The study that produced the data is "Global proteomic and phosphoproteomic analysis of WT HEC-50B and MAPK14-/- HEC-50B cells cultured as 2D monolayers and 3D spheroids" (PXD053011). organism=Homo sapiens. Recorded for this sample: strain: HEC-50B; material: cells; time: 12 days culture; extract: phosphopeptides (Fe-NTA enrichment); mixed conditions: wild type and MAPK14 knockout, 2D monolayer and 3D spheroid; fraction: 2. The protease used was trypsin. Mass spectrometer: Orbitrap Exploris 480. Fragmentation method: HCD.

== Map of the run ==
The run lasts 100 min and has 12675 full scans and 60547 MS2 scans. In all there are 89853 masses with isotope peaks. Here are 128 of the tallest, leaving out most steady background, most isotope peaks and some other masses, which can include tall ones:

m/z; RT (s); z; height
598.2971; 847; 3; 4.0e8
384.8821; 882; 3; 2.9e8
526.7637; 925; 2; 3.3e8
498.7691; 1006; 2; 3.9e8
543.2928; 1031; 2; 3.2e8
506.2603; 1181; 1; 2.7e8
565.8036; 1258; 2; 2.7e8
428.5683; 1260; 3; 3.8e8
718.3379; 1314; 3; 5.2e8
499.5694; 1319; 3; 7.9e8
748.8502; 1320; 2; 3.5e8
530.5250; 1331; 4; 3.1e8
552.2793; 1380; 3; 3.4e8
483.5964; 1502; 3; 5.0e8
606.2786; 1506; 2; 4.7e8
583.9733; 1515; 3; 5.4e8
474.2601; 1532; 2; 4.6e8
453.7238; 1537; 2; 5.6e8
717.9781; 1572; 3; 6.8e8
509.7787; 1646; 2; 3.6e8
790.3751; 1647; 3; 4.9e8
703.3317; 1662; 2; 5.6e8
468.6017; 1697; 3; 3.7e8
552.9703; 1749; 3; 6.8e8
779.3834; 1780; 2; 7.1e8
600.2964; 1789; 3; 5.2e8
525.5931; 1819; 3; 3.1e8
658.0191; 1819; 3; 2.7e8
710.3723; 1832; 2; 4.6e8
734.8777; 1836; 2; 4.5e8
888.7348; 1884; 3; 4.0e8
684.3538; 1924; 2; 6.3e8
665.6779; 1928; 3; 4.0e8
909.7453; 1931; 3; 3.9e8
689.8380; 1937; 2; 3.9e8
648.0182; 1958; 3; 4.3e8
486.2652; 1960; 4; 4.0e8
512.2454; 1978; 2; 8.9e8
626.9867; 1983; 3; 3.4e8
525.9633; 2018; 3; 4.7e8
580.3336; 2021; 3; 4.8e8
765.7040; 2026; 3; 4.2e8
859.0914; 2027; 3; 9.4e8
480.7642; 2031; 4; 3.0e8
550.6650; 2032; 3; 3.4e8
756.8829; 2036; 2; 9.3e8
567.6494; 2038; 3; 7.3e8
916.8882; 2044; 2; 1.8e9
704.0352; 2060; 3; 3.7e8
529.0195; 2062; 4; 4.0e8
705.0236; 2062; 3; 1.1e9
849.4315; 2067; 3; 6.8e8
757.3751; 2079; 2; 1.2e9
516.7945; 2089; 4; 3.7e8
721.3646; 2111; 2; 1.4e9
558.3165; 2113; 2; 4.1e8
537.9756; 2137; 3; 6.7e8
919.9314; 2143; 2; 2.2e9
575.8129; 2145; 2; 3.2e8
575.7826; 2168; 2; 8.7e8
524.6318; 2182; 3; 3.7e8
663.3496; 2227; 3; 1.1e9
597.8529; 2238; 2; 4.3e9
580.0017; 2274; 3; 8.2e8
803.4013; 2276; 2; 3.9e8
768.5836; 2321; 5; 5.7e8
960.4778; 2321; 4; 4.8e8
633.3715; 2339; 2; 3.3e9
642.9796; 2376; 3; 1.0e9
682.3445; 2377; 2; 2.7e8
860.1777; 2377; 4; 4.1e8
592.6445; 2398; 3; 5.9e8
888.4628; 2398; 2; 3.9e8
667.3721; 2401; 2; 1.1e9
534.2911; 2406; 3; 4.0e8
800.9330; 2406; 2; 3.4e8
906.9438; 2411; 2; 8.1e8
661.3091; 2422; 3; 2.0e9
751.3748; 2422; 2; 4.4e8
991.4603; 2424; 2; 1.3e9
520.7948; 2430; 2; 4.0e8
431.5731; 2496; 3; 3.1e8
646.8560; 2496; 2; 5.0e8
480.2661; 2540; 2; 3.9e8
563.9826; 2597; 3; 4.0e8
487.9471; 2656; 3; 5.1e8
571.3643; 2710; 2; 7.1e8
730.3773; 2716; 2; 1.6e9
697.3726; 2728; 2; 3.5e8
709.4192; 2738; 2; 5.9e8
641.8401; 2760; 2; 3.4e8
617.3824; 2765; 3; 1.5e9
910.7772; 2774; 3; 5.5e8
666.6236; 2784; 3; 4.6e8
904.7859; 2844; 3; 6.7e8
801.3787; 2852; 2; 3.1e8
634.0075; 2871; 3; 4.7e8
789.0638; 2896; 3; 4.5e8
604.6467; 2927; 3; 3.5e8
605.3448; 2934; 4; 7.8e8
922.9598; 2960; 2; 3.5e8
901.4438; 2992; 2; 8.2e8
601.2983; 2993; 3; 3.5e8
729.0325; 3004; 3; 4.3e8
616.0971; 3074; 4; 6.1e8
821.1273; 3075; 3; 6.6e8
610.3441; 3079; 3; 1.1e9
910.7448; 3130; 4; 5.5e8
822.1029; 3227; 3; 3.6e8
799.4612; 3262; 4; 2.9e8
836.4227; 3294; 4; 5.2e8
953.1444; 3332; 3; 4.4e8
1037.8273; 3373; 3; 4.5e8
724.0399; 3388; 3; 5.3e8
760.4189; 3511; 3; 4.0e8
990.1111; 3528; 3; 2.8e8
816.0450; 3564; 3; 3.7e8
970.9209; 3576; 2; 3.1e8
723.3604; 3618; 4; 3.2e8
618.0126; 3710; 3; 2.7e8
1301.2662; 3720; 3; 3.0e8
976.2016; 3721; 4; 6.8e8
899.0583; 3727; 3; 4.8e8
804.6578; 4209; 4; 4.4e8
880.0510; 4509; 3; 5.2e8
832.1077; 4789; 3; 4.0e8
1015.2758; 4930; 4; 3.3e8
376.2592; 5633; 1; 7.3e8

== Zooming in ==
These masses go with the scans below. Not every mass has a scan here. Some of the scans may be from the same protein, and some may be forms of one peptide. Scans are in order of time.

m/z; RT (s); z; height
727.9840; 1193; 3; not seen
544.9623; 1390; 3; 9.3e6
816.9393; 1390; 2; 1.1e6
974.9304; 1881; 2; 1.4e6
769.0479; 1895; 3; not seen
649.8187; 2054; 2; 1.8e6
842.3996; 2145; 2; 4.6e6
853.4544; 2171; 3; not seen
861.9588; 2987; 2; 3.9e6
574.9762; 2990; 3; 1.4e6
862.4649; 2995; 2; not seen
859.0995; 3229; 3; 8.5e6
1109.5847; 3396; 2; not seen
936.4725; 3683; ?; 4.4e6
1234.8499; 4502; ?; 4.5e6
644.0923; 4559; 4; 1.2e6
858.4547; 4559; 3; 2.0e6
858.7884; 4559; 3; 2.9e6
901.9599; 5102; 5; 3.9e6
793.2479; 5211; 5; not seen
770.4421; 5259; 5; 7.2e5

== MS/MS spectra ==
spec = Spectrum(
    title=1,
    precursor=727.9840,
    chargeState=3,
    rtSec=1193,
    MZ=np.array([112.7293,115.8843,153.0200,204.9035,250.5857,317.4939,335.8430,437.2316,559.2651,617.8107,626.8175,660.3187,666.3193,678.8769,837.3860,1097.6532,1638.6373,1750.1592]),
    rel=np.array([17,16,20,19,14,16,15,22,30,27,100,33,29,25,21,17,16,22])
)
Marked peaks: none
Sequences that fit: no confident match

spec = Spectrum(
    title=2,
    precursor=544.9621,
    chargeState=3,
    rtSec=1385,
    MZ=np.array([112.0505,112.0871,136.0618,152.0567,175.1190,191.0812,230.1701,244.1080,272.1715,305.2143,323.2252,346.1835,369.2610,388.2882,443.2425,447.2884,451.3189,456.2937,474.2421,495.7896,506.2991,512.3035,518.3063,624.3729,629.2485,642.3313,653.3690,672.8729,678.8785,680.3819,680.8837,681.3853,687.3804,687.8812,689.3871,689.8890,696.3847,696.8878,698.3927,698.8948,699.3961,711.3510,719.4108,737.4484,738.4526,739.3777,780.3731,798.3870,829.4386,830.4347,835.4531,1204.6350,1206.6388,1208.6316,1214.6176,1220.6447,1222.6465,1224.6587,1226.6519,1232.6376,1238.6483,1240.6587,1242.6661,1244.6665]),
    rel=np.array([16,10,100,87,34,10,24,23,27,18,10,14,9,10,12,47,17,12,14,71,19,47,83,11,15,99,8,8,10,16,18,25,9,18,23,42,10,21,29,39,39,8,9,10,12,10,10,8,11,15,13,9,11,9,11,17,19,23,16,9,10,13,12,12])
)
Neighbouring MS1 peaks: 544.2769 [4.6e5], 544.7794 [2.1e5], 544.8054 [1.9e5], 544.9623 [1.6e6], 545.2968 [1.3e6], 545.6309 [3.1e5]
Marked peaks:
m/z 112.0871: imm(R-NH3)
m/z 175.1190: y1
m/z 305.2143: intact tag
m/z 346.1835: y3
m/z 369.2610: b1++
m/z 447.2884: b3-H3PO4++
m/z 474.2421: y4
m/z 512.3035: p-H3PO4+++
m/z 642.3313: y6
m/z 711.3510: y7-H3PO4
m/z 798.3870: y8-H3PO4
Sequences that fit:
1) [+304.2071]-K[+304.2071]SS[+79.9663]PAQGNR 90%
Source protein: Tyrosine-protein kinase SYK (SYK, P43405)

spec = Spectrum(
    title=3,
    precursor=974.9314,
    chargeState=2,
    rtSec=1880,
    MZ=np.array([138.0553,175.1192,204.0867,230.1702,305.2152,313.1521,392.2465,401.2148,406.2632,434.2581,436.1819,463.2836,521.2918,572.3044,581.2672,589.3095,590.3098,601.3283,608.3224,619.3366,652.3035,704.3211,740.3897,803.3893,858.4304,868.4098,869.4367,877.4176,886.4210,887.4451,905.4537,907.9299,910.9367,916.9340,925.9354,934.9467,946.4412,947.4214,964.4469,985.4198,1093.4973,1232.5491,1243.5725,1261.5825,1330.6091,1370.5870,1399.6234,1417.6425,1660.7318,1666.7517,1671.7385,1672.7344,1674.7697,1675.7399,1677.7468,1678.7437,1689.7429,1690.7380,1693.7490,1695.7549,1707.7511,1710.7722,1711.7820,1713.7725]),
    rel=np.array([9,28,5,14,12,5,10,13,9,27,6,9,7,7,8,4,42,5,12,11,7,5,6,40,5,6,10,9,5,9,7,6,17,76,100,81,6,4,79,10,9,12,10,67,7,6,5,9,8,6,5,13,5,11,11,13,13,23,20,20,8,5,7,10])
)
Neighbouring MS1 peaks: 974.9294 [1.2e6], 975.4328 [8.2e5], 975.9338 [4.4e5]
Marked peaks:
m/z 175.1192: y1
m/z 305.2152: intact tag
m/z 313.1521: int. PSQ
m/z 406.2632: a1
m/z 434.2581: b1
m/z 436.1819: y3-NH3
m/z 521.2918: b2
m/z 581.2672: y5
m/z 590.3098: b3-H3PO4
m/z 652.3035: y6
m/z 887.4451: b6-H3PO4
m/z 925.9354: p-H3PO4++
m/z 946.4412: y9-H2O
m/z 947.4214: y9-NH3
m/z 964.4469: y9
m/z 985.4198: b6
m/z 1093.4973: y10
m/z 1243.5725: y12-H2O
m/z 1261.5825: y12
m/z 1330.6091: y13-H3PO4
m/z 1417.6425: y14-H3PO4
Sequences that fit:
1) [+304.2071]-ESS[+79.9663]PAEPSQAGAYDR 99%
Source protein: Zinc finger protein 174 (ZNF174, Q15697)

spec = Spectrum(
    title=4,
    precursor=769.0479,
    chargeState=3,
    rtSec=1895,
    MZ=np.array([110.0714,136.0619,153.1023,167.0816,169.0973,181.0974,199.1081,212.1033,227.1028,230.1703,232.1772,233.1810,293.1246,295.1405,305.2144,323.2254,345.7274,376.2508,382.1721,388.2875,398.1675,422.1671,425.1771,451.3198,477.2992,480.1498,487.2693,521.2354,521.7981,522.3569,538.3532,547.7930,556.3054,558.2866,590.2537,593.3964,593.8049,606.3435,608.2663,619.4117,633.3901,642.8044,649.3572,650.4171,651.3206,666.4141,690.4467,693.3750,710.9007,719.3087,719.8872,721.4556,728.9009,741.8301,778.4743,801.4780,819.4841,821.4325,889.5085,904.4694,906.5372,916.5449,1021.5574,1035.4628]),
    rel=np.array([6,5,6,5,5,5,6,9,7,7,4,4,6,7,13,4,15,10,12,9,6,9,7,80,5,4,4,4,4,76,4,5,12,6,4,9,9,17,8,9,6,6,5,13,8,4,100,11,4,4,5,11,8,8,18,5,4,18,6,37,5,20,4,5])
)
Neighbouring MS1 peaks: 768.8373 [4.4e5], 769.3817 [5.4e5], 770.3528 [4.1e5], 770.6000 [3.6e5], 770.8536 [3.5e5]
Marked peaks:
m/z 212.1033: int. PN
m/z 305.2144: intact tag
m/z 376.2508: b1
m/z 398.1675: int. PNAD
m/z 451.3198: y1
m/z 477.2992: b2
m/z 522.3569: y2
m/z 606.3435: b3
m/z 633.3901: y3-NH3
m/z 650.4171: y3
m/z 693.3750: b4
m/z 721.4556: y4
m/z 778.4743: y5
m/z 821.4325: b5
m/z 889.5085: y6-NH3
m/z 904.4694: b6-H3PO4
m/z 906.5372: y6
m/z 1021.5574: y7
Sequences that fit:
1) [+304.2071]-ATESQT[+79.9663]PNADQGAQAK[+304.2071] 99%
Source protein: Trophinin (TRO, Q12816)

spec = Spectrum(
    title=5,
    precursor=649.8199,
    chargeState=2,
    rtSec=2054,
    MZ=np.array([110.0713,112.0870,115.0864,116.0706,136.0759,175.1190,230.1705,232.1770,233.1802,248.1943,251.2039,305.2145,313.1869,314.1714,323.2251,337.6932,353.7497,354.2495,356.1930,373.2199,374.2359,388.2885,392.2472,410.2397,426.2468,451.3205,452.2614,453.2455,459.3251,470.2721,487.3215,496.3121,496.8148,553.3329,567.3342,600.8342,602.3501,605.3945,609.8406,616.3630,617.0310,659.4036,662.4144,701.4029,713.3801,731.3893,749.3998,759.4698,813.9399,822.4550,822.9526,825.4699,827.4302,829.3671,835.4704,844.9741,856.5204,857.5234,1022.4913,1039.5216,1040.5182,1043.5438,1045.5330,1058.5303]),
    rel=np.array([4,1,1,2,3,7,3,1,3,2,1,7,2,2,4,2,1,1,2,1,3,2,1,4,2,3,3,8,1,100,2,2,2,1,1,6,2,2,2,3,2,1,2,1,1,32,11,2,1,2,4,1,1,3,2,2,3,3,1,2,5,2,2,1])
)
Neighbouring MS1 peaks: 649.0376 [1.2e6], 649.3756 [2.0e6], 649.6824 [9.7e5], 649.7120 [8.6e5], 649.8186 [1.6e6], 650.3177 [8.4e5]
Marked peaks:
m/z 112.0870: imm(R-NH3)
m/z 175.1190: y1
m/z 305.2145: intact tag
m/z 356.1930: y3-NH3
m/z 373.2199: y3
m/z 452.2614: y4-H2O
m/z 453.2455: y4-NH3
m/z 470.2721: y4
m/z 487.3215: b2-H3PO4
m/z 600.8342: p-H3PO4++
m/z 616.3630: b3-H3PO4
m/z 731.3893: b4-H3PO4
m/z 827.4302: y7
m/z 829.3671: b4
Sequences that fit:
1) [+304.2071]-S[+79.9663]LEDPPTR 99%
Source protein: Leucine zipper protein 1 (LUZP1, Q86V48)

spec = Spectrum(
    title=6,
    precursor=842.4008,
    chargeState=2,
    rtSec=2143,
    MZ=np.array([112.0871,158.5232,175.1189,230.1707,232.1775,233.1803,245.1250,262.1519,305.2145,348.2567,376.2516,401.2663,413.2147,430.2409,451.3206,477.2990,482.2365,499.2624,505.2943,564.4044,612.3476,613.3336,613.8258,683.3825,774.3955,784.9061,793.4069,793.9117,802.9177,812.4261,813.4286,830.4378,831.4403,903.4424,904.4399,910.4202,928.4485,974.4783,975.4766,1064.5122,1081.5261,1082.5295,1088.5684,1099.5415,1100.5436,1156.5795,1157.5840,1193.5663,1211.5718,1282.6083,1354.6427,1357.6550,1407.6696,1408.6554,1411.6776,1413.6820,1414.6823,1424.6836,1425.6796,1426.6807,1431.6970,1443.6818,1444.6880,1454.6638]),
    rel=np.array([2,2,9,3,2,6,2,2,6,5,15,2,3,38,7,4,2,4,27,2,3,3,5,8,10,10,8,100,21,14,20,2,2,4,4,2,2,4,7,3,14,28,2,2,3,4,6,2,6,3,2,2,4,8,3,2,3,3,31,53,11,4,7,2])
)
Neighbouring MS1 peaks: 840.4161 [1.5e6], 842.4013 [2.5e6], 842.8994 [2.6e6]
Marked peaks:
m/z 112.0871: imm(R-NH3)
m/z 175.1189: y1
m/z 245.1250: y2-NH3
m/z 262.1519: y2
m/z 305.2145: intact tag
m/z 348.2567: a1
m/z 376.2516: b1
m/z 413.2147: y4-NH3
m/z 430.2409: y4
m/z 477.2990: a2
m/z 499.2624: y5-H3PO4
m/z 505.2943: b2
m/z 612.3476: y6-H3PO4
m/z 683.3825: y7-H3PO4
m/z 774.3955: b5
m/z 793.4069: p-H3PO4++
m/z 812.4261: y8-H3PO4
m/z 903.4424: b6
m/z 904.4399: b6 iso1
m/z 974.4783: b7
m/z 1081.5261: y11-H3PO4
m/z 1156.5795: b9-H3PO4
Sequences that fit:
1) [+304.2071]-AEPGDEALS[+79.9663]PASR 99%
Source protein: 3'-5' exoribonuclease HELZ2 (HELZ2, Q9BYK8)

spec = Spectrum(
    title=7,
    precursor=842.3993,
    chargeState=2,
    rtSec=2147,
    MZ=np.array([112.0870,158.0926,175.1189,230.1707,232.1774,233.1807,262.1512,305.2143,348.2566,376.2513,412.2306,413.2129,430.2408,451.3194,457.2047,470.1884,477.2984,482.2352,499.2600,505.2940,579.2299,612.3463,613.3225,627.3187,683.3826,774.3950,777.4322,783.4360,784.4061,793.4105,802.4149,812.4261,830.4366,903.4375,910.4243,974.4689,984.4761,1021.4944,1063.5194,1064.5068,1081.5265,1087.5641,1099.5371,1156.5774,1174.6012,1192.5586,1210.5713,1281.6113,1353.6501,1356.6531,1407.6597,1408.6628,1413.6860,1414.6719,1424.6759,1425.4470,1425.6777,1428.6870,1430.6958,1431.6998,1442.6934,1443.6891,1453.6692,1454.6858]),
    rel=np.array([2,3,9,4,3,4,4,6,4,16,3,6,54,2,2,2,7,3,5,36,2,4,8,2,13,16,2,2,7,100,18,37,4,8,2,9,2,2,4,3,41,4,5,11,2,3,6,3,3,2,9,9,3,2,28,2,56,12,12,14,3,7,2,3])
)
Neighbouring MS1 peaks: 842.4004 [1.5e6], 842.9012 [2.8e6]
The same precursor as scan 6 and at about the same time. Shared peaks include scan 6's b1, b2, b5, b6, b7, y1, y2 and y4.
Marked peaks:
m/z 112.0870: imm(R-NH3)
m/z 158.0926: y1-NH3
m/z 175.1189: y1
m/z 262.1512: y2
m/z 305.2143: intact tag
m/z 348.2566: a1
m/z 376.2513: b1
m/z 412.2306: y4-H2O
m/z 413.2129: y4-NH3
m/z 430.2408: y4
m/z 470.1884: int. PGDEA
m/z 477.2984: a2
m/z 499.2600: y5-H3PO4
m/z 505.2940: b2
m/z 579.2299: y5-H2O
m/z 612.3463: y6-H3PO4
m/z 683.3826: y7-H3PO4
m/z 774.3950: b5
m/z 793.4105: p-H3PO4++
m/z 812.4261: y8-H3PO4
m/z 903.4375: b6
m/z 974.4689: b7
m/z 984.4761: y10-H3PO4
m/z 1081.5265: y11-H3PO4
m/z 1087.5641: b8
m/z 1156.5774: b9-H3PO4
m/z 1210.5713: y12-H3PO4
Sequences that fit:
1) [+304.2071]-AEPGDEALS[+79.9663]PASR 99%
Source protein: 3'-5' exoribonuclease HELZ2 (HELZ2, Q9BYK8)

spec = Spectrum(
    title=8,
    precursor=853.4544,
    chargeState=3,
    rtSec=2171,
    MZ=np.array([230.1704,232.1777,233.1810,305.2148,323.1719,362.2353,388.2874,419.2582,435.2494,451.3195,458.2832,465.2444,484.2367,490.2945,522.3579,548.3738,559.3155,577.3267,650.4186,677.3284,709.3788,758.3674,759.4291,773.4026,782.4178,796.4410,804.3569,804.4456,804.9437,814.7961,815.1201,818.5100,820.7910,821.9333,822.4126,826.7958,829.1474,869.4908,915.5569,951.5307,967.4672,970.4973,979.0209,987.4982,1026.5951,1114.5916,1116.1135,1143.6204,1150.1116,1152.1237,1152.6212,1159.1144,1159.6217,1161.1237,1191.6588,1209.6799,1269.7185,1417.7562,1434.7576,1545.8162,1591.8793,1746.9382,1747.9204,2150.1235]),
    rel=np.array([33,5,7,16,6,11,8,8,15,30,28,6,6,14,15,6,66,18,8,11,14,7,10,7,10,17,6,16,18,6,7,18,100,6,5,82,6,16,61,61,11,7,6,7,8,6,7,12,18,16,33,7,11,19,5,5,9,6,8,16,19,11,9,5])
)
Marked peaks:
m/z 305.2148: intact tag
m/z 323.1719: int. PPQ
m/z 362.2353: b1
m/z 419.2582: b2
m/z 435.2494: b7-H3PO4++
m/z 451.3195: y1
m/z 458.2832: y6++
m/z 465.2444: int. PPAQA
m/z 484.2367: b7++
m/z 490.2945: b3
m/z 522.3579: y2
m/z 559.3155: b4-H3PO4
m/z 650.4186: y3
m/z 677.3284: int. PPQPEQ
m/z 709.3788: b12-H3PO4++
m/z 758.3674: b12++
m/z 773.4026: b13-H3PO4++
m/z 796.4410: y12++
m/z 818.5100: y5
m/z 820.7910: p-H3PO4+++
m/z 821.9333: b14-H3PO4++
m/z 869.4908: b7-H3PO4
m/z 915.5569: y6
m/z 951.5307: y15++
m/z 967.4672: b7
m/z 1026.5951: y7-NH3
m/z 1191.6588: b10-H3PO4
m/z 1269.7185: y9
m/z 1417.7562: b12-H3PO4
m/z 1545.8162: b13-H3PO4
m/z 1591.8793: y12
Sequences that fit:
1) [+304.2071]-GGAS[+79.9663]PGRPPQPEQPPAQAK[+304.2071] 99%
Source protein: Homeobox protein Hox-A4 (HOXA4, Q00056)

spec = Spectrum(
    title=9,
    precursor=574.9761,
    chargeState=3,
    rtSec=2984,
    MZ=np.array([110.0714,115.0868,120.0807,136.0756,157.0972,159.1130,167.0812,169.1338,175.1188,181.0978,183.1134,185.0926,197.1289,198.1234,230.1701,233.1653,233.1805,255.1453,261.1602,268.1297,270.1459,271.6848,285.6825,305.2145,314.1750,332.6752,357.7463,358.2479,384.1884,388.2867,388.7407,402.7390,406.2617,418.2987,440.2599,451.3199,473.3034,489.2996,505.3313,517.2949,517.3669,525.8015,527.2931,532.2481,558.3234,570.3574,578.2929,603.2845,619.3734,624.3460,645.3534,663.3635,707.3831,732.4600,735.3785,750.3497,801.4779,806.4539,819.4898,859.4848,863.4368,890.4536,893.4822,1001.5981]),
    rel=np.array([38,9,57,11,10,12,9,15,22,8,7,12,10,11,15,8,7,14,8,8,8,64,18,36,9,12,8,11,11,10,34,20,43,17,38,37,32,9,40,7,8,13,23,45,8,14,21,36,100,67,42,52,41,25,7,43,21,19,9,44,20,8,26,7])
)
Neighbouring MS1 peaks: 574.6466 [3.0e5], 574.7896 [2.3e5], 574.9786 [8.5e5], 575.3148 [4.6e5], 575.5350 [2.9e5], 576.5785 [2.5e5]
Marked peaks:
m/z 175.1188: y1
m/z 255.1453: y2-NH3
m/z 305.2145: intact tag
m/z 406.2617: b1
m/z 440.2599: y4
m/z 505.3313: b2
m/z 527.2931: y5
m/z 619.3734: b3
m/z 624.3460: y6
m/z 707.3831: y7-H3PO4
m/z 732.4600: b4
m/z 801.4779: b5-H2O
m/z 806.4539: y8-H3PO4
m/z 819.4898: b5
m/z 893.4822: y9-H3PO4
m/z 1001.5981: b7-H3PO4
Sequences that fit:
1) [+304.2071]-TVNLSVT[+79.9663]PSPAPR 99%
Source protein: Phosphatase and actin regulator 4 (PHACTR4, Q8IZ21)

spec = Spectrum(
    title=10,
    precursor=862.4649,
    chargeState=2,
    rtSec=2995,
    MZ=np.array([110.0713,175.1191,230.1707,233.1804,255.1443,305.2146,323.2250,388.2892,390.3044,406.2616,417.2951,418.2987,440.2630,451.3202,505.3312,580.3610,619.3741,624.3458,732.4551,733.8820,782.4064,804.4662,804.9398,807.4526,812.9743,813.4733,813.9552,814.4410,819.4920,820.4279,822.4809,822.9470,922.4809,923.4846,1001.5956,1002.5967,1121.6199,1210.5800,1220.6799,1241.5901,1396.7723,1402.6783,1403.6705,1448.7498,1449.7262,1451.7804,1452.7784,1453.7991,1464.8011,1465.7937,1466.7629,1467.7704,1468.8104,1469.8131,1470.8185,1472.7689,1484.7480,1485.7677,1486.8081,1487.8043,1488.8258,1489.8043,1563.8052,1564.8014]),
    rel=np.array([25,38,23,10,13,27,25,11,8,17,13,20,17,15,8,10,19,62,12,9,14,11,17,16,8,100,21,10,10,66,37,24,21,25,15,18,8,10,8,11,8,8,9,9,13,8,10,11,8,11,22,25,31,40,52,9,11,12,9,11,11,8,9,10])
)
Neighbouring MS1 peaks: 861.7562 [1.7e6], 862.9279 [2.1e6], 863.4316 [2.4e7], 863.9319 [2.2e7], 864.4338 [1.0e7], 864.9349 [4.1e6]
Marked peaks:
m/z 175.1191: y1
m/z 255.1443: y2-NH3
m/z 305.2146: intact tag
m/z 406.2616: b1
m/z 440.2630: y4
m/z 505.3312: b2
m/z 619.3741: b3
m/z 624.3458: y6
m/z 732.4551: b4
m/z 812.9743: p-H3PO4++
m/z 813.4733: p-H3PO4++ iso1
m/z 819.4920: b5
m/z 1001.5956: b7-H3PO4
m/z 1002.5967: b7-H3PO4 iso1
Sequences that fit:
1) [+304.2071]-TVNLSVT[+79.9663]PSPAPR as its M+1 isotope 85%
2) anything else 15%
Source protein: Phosphatase and actin regulator 4 (PHACTR4, Q8IZ21)

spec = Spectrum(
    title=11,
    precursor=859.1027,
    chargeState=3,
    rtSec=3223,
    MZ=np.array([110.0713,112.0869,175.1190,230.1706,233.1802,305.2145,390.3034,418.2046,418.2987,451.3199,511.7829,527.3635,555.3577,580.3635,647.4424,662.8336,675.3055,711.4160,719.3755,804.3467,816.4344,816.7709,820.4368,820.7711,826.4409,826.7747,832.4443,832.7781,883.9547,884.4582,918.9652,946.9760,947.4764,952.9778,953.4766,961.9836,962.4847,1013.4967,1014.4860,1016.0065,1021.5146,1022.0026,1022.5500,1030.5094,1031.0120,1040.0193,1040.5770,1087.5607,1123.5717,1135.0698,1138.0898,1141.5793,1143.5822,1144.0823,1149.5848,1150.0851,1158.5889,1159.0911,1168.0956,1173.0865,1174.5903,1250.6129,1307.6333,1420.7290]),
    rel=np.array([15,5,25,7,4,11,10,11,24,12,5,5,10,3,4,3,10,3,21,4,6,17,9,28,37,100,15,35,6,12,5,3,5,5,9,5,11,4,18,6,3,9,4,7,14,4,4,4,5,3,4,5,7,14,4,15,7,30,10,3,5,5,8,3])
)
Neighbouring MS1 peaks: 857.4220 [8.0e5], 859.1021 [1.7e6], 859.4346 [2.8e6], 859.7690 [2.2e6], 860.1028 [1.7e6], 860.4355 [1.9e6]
Marked peaks:
m/z 110.0713: imm(H)
m/z 112.0869: imm(R-NH3)
m/z 175.1190: y1
m/z 305.2145: intact tag
m/z 390.3034: a1
m/z 418.2046: y3
m/z 418.2987: b1
m/z 527.3635: a2
m/z 555.3577: b2
m/z 662.8336: y11++
m/z 675.3055: y5
m/z 711.4160: b4-H3PO4
m/z 719.3755: y12++
m/z 804.3467: y6
m/z 826.4409: p-H3PO4+++
m/z 826.7747: p-H3PO4+++ iso1
m/z 883.9547: y15++
m/z 884.4582: y15++ iso1
m/z 961.9836: y17-H3PO4++
m/z 962.4847: y17-H3PO4++ iso1
m/z 1014.4860: y8
m/z 1030.5094: y18-H3PO4++
m/z 1031.0120: y18-H3PO4++ iso1
m/z 1040.5770: b7-H3PO4
m/z 1250.6129: y10-NH3
m/z 1307.6333: y11-NH3
m/z 1420.7290: y12-NH3
Sequences that fit:
1) [+304.2071]-LHSS[+79.9663]SLELGPRPLEQENER 60%
2) [+304.2071]-LHS[+79.9663]SSLELGPRPLEQENER 30%
3) [+304.2071]-LHSSS[+79.9663]LELGPRPLEQENER 5%
Source protein: Cerebellar degeneration-related protein 2-like (CDR2L, Q86X02)

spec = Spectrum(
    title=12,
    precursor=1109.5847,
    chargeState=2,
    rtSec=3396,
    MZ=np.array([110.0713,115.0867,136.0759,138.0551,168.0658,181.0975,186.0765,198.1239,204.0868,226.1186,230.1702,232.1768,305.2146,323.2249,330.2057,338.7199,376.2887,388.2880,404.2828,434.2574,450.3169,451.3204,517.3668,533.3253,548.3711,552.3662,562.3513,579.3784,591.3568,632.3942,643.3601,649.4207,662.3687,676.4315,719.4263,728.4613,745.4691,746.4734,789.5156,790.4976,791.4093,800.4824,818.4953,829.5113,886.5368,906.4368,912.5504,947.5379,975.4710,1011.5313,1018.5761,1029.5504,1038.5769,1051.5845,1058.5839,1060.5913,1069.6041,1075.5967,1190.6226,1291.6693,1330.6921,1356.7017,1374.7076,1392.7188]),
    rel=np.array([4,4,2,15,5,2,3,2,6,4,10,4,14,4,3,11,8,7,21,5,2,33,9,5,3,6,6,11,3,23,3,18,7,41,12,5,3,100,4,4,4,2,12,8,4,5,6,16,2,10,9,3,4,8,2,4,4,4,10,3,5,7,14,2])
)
Marked peaks:
m/z 305.2146: intact tag
m/z 376.2887: a1
m/z 404.2828: b1
m/z 451.3204: y1
m/z 517.3668: b2
m/z 552.3662: y2
m/z 632.3942: b3
m/z 649.4207: y3
m/z 719.4263: b4
m/z 728.4613: y4-H2O
m/z 746.4734: y4
m/z 790.4976: a5
m/z 800.4824: b5-H2O
m/z 818.4953: b5
m/z 829.5113: y5-H3PO4
m/z 947.5379: b6
m/z 1018.5761: b7
m/z 1060.5913: p-H3PO4++
m/z 1075.5967: b8
m/z 1190.6226: b9
m/z 1291.6693: b10
m/z 1374.7076: b11-H3PO4
Sequences that fit:
1) [+304.2071]-VLDSVEAGDTT[+79.9663]PPTK[+304.2071] 99%
Source protein: Phosphatase and actin regulator 4 (PHACTR4, Q8IZ21)

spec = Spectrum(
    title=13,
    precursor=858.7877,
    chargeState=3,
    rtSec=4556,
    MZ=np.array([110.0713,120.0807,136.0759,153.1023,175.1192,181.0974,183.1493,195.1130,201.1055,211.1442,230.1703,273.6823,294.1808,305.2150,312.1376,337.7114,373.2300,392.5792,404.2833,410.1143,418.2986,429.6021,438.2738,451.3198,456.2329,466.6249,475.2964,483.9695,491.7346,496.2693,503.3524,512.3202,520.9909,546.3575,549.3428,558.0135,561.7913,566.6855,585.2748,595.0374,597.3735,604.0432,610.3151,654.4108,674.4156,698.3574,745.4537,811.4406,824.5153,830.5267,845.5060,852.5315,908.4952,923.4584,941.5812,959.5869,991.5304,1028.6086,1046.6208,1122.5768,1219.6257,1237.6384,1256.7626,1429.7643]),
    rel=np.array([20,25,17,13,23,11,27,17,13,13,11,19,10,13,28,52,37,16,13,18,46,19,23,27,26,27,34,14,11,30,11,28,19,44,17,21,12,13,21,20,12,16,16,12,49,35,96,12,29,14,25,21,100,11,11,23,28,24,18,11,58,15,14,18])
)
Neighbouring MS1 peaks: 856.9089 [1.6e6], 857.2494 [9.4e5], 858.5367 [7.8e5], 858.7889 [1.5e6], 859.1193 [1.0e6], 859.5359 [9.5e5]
Marked peaks:
m/z 110.0713: imm(H)
m/z 175.1192: y1
m/z 183.1493: int. PL-CO
m/z 211.1442: int. PL
m/z 305.2150: intact tag
m/z 410.1143: int. PMT[+79.9663]
m/z 418.2986: b1
m/z 456.2329: y4
m/z 496.2693: y9-H3PO4++
m/z 546.3575: b2
m/z 561.7913: y10-H3PO4++
m/z 585.2748: y5
m/z 610.3151: y11-H3PO4++
m/z 674.4156: b3
m/z 698.3574: y6
m/z 745.4537: b4
m/z 811.4406: y7
m/z 908.4952: y8
m/z 941.5812: b6-H2O
m/z 959.5869: b6
m/z 991.5304: y9-H3PO4
m/z 1028.6086: b7-H2O
m/z 1046.6208: b7
m/z 1122.5768: y10-H3PO4
m/z 1219.6257: y11-H3PO4
m/z 1256.7626: b9
m/z 1429.7643: y13-H3PO4
Sequences that fit:
1) [+304.2071]-IQQALTSPLPMT[+79.9663]PILEGSHR as its M+1 isotope 99%
Source protein: Phosphatase and actin regulator 4 (PHACTR4, Q8IZ21)

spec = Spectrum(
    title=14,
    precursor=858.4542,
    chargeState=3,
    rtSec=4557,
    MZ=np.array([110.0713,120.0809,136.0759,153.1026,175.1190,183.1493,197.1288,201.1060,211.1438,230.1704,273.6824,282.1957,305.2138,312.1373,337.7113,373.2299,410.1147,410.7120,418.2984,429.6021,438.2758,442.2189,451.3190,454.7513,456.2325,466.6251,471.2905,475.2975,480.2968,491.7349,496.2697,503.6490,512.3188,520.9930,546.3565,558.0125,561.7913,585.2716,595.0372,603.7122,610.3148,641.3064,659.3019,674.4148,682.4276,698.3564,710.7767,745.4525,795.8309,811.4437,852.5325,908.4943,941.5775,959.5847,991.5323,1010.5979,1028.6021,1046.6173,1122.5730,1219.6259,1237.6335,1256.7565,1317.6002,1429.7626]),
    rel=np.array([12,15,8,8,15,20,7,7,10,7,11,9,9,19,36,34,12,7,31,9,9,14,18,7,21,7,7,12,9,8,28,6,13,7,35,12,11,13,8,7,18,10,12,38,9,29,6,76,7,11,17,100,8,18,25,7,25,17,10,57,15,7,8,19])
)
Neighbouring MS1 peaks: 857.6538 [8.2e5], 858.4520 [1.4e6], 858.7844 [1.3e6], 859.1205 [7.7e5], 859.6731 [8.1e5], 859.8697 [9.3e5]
Marked peaks:
m/z 110.0713: imm(H)
m/z 175.1190: y1
m/z 183.1493: int. PL-CO
m/z 211.1438: int. PL
m/z 305.2138: intact tag
m/z 410.1147: int. PMT[+79.9663]
m/z 418.2984: b1
m/z 454.7513: y8++
m/z 456.2325: y4
m/z 496.2697: y9-H3PO4++
m/z 546.3565: b2
m/z 561.7913: y10-H3PO4++
m/z 585.2716: y5
m/z 610.3148: y11-H3PO4++
m/z 659.3019: y11++
m/z 674.4148: b3
m/z 698.3564: y6
m/z 745.4525: b4
m/z 811.4437: y7
m/z 908.4943: y8
m/z 941.5775: b6-H2O
m/z 959.5847: b6
m/z 991.5323: y9-H3PO4
m/z 1028.6021: b7-H2O
m/z 1046.6173: b7
m/z 1122.5730: y10-H3PO4
m/z 1219.6259: y11-H3PO4
m/z 1256.7565: b9
m/z 1317.6002: y11
m/z 1429.7626: y13-H3PO4
Sequences that fit:
1) [+304.2071]-IQQALTSPLPMT[+79.9663]PILEGSHR 99%
Source protein: Phosphatase and actin regulator 4 (PHACTR4, Q8IZ21)

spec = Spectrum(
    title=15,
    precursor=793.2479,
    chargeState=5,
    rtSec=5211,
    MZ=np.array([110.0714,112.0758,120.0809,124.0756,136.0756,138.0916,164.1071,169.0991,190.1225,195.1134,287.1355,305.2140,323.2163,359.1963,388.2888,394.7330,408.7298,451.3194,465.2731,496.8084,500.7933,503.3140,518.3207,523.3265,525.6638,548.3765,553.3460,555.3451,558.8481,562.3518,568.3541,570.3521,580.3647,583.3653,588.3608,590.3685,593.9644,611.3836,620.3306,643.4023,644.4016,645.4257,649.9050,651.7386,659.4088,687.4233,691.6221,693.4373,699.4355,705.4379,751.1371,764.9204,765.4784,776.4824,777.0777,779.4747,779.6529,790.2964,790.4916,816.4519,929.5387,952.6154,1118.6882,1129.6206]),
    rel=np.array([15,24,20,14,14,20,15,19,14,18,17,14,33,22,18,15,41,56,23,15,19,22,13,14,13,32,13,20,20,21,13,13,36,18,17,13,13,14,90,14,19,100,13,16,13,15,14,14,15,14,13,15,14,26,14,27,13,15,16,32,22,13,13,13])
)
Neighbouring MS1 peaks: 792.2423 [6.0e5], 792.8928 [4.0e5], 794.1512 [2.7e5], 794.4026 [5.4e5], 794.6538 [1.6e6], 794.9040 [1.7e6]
Marked peaks:
m/z 287.1355: int. SQA
m/z 305.2140: intact tag
m/z 323.2163: y3++
m/z 451.3194: y1
m/z 548.3765: y2
m/z 620.3306: b3
m/z 645.4257: y3
m/z 816.4519: b5
m/z 929.5387: b6
m/z 952.6154: y6
m/z 1118.6882: y8-H3PO4
m/z 1129.6206: b8
Sequences that fit:
1) [+304.2071]-NSNPVIAELSQAINSGTLLSK[+304.2071]PS[+79.9663]PPLPPK[+304.2071] 80%
2) anything else 20%
Source protein: Phosphatase and actin regulator 4 (PHACTR4, Q8IZ21), if the peptide is right

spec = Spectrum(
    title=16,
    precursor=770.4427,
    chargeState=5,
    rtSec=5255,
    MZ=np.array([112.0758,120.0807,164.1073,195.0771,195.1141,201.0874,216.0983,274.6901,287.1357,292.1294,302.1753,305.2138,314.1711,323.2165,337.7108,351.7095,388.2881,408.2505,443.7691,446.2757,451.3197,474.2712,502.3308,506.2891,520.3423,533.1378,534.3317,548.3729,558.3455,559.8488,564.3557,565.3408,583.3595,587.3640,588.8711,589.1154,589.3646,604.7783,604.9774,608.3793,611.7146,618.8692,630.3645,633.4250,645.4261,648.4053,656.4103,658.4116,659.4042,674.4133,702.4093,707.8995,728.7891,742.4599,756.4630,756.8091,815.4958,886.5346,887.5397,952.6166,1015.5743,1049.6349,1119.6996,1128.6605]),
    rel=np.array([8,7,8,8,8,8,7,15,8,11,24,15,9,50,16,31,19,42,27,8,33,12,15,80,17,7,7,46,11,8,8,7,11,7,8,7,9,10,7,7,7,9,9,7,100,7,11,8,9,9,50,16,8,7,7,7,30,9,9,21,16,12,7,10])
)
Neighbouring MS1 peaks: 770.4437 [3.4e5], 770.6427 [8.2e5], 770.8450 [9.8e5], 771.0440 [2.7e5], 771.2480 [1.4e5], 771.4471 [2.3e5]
Marked peaks:
m/z 195.1141: int. PP
m/z 201.0874: int. AE
m/z 216.0983: int. SQ
m/z 274.6901: y2++
m/z 287.1357: int. SQA
m/z 305.2138: intact tag
m/z 314.1711: int. IAE
m/z 323.2165: y3++
m/z 451.3197: y1
m/z 502.3308: int. SK[+304.2071]-H2O
m/z 506.2891: b2
m/z 520.3423: int. SK[+304.2071]
m/z 548.3729: y2
m/z 559.8488: y8-H3PO4++
m/z 633.4250: int. LSK[+304.2071]
m/z 645.4261: y3
m/z 674.4133: a4
m/z 702.4093: b4
m/z 815.4958: b5
m/z 886.5346: b6
m/z 887.5397: b6 iso1
m/z 952.6166: y6
m/z 1015.5743: b7
m/z 1128.6605: b8
Sequences that fit:
1) [+304.2071]-SNPVIAELSQAINSGTLLSK[+304.2071]PS[+79.9663]PPLPPK[+304.2071] 80%
2) anything else 20%
Source protein: Phosphatase and actin regulator 4 (PHACTR4, Q8IZ21), if the peptide is right

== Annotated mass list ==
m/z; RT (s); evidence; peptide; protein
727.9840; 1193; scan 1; unknown; -
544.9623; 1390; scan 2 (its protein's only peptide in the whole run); [+304.2071]-K[+304.2071]SS[+79.9663]PAQGNR; SYK (rests on one peptide)
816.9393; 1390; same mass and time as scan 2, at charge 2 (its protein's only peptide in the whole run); [+304.2071]-K[+304.2071]SS[+79.9663]PAQGNR; SYK (rests on one peptide)
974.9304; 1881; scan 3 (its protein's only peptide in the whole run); [+304.2071]-ESS[+79.9663]PAEPSQAGAYDR; ZNF174 (rests on one peptide)
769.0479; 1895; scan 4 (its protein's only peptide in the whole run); [+304.2071]-ATESQT[+79.9663]PNADQGAQAK[+304.2071]; TRO (rests on one peptide)
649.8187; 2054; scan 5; [+304.2071]-S[+79.9663]LEDPPTR; LUZP1
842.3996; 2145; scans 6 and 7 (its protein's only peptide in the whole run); [+304.2071]-AEPGDEALS[+79.9663]PASR; HELZ2 (rests on one peptide)
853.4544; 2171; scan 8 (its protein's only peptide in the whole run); [+304.2071]-GGAS[+79.9663]PGRPPQPEQPPAQAK[+304.2071]; HOXA4 (rests on one peptide)
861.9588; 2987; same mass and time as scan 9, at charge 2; [+304.2071]-TVNLSVT[+79.9663]PSPAPR; PHACTR4
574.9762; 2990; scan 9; [+304.2071]-TVNLSVT[+79.9663]PSPAPR; PHACTR4
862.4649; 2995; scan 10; [+304.2071]-TVNLSVT[+79.9663]PSPAPR as its M+1 isotope; PHACTR4
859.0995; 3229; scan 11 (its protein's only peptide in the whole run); [+304.2071]-LHSS[+79.9663]SLELGPRPLEQENER (site uncertain); CDR2L (rests on one peptide)
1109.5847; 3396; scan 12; [+304.2071]-VLDSVEAGDTT[+79.9663]PPTK[+304.2071]; PHACTR4
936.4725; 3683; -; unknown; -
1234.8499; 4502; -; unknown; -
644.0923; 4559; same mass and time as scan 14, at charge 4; [+304.2071]-IQQALTSPLPMT[+79.9663]PILEGSHR; PHACTR4
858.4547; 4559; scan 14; [+304.2071]-IQQALTSPLPMT[+79.9663]PILEGSHR; PHACTR4
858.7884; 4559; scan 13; [+304.2071]-IQQALTSPLPMT[+79.9663]PILEGSHR as its M+1 isotope; PHACTR4
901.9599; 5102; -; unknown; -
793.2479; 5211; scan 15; [+304.2071]-NSNPVIAELSQAINSGTLLSK[+304.2071]PS[+79.9663]PPLPPK[+304.2071] (uncertain); PHACTR4, if the peptide is right
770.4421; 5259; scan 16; [+304.2071]-SNPVIAELSQAINSGTLLSK[+304.2071]PS[+79.9663]PPLPPK[+304.2071] (uncertain); PHACTR4, if the peptide is right

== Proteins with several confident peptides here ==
- Scans 9, 10, 12, 13 and 14: 3 peptides of Phosphatase and actin regulator 4 (PHACTR4, Q8IZ21). These scans cover residues 18-32, 220-232 and 421-440 of its 702 residues. Scans 15 and 16 may belong here too.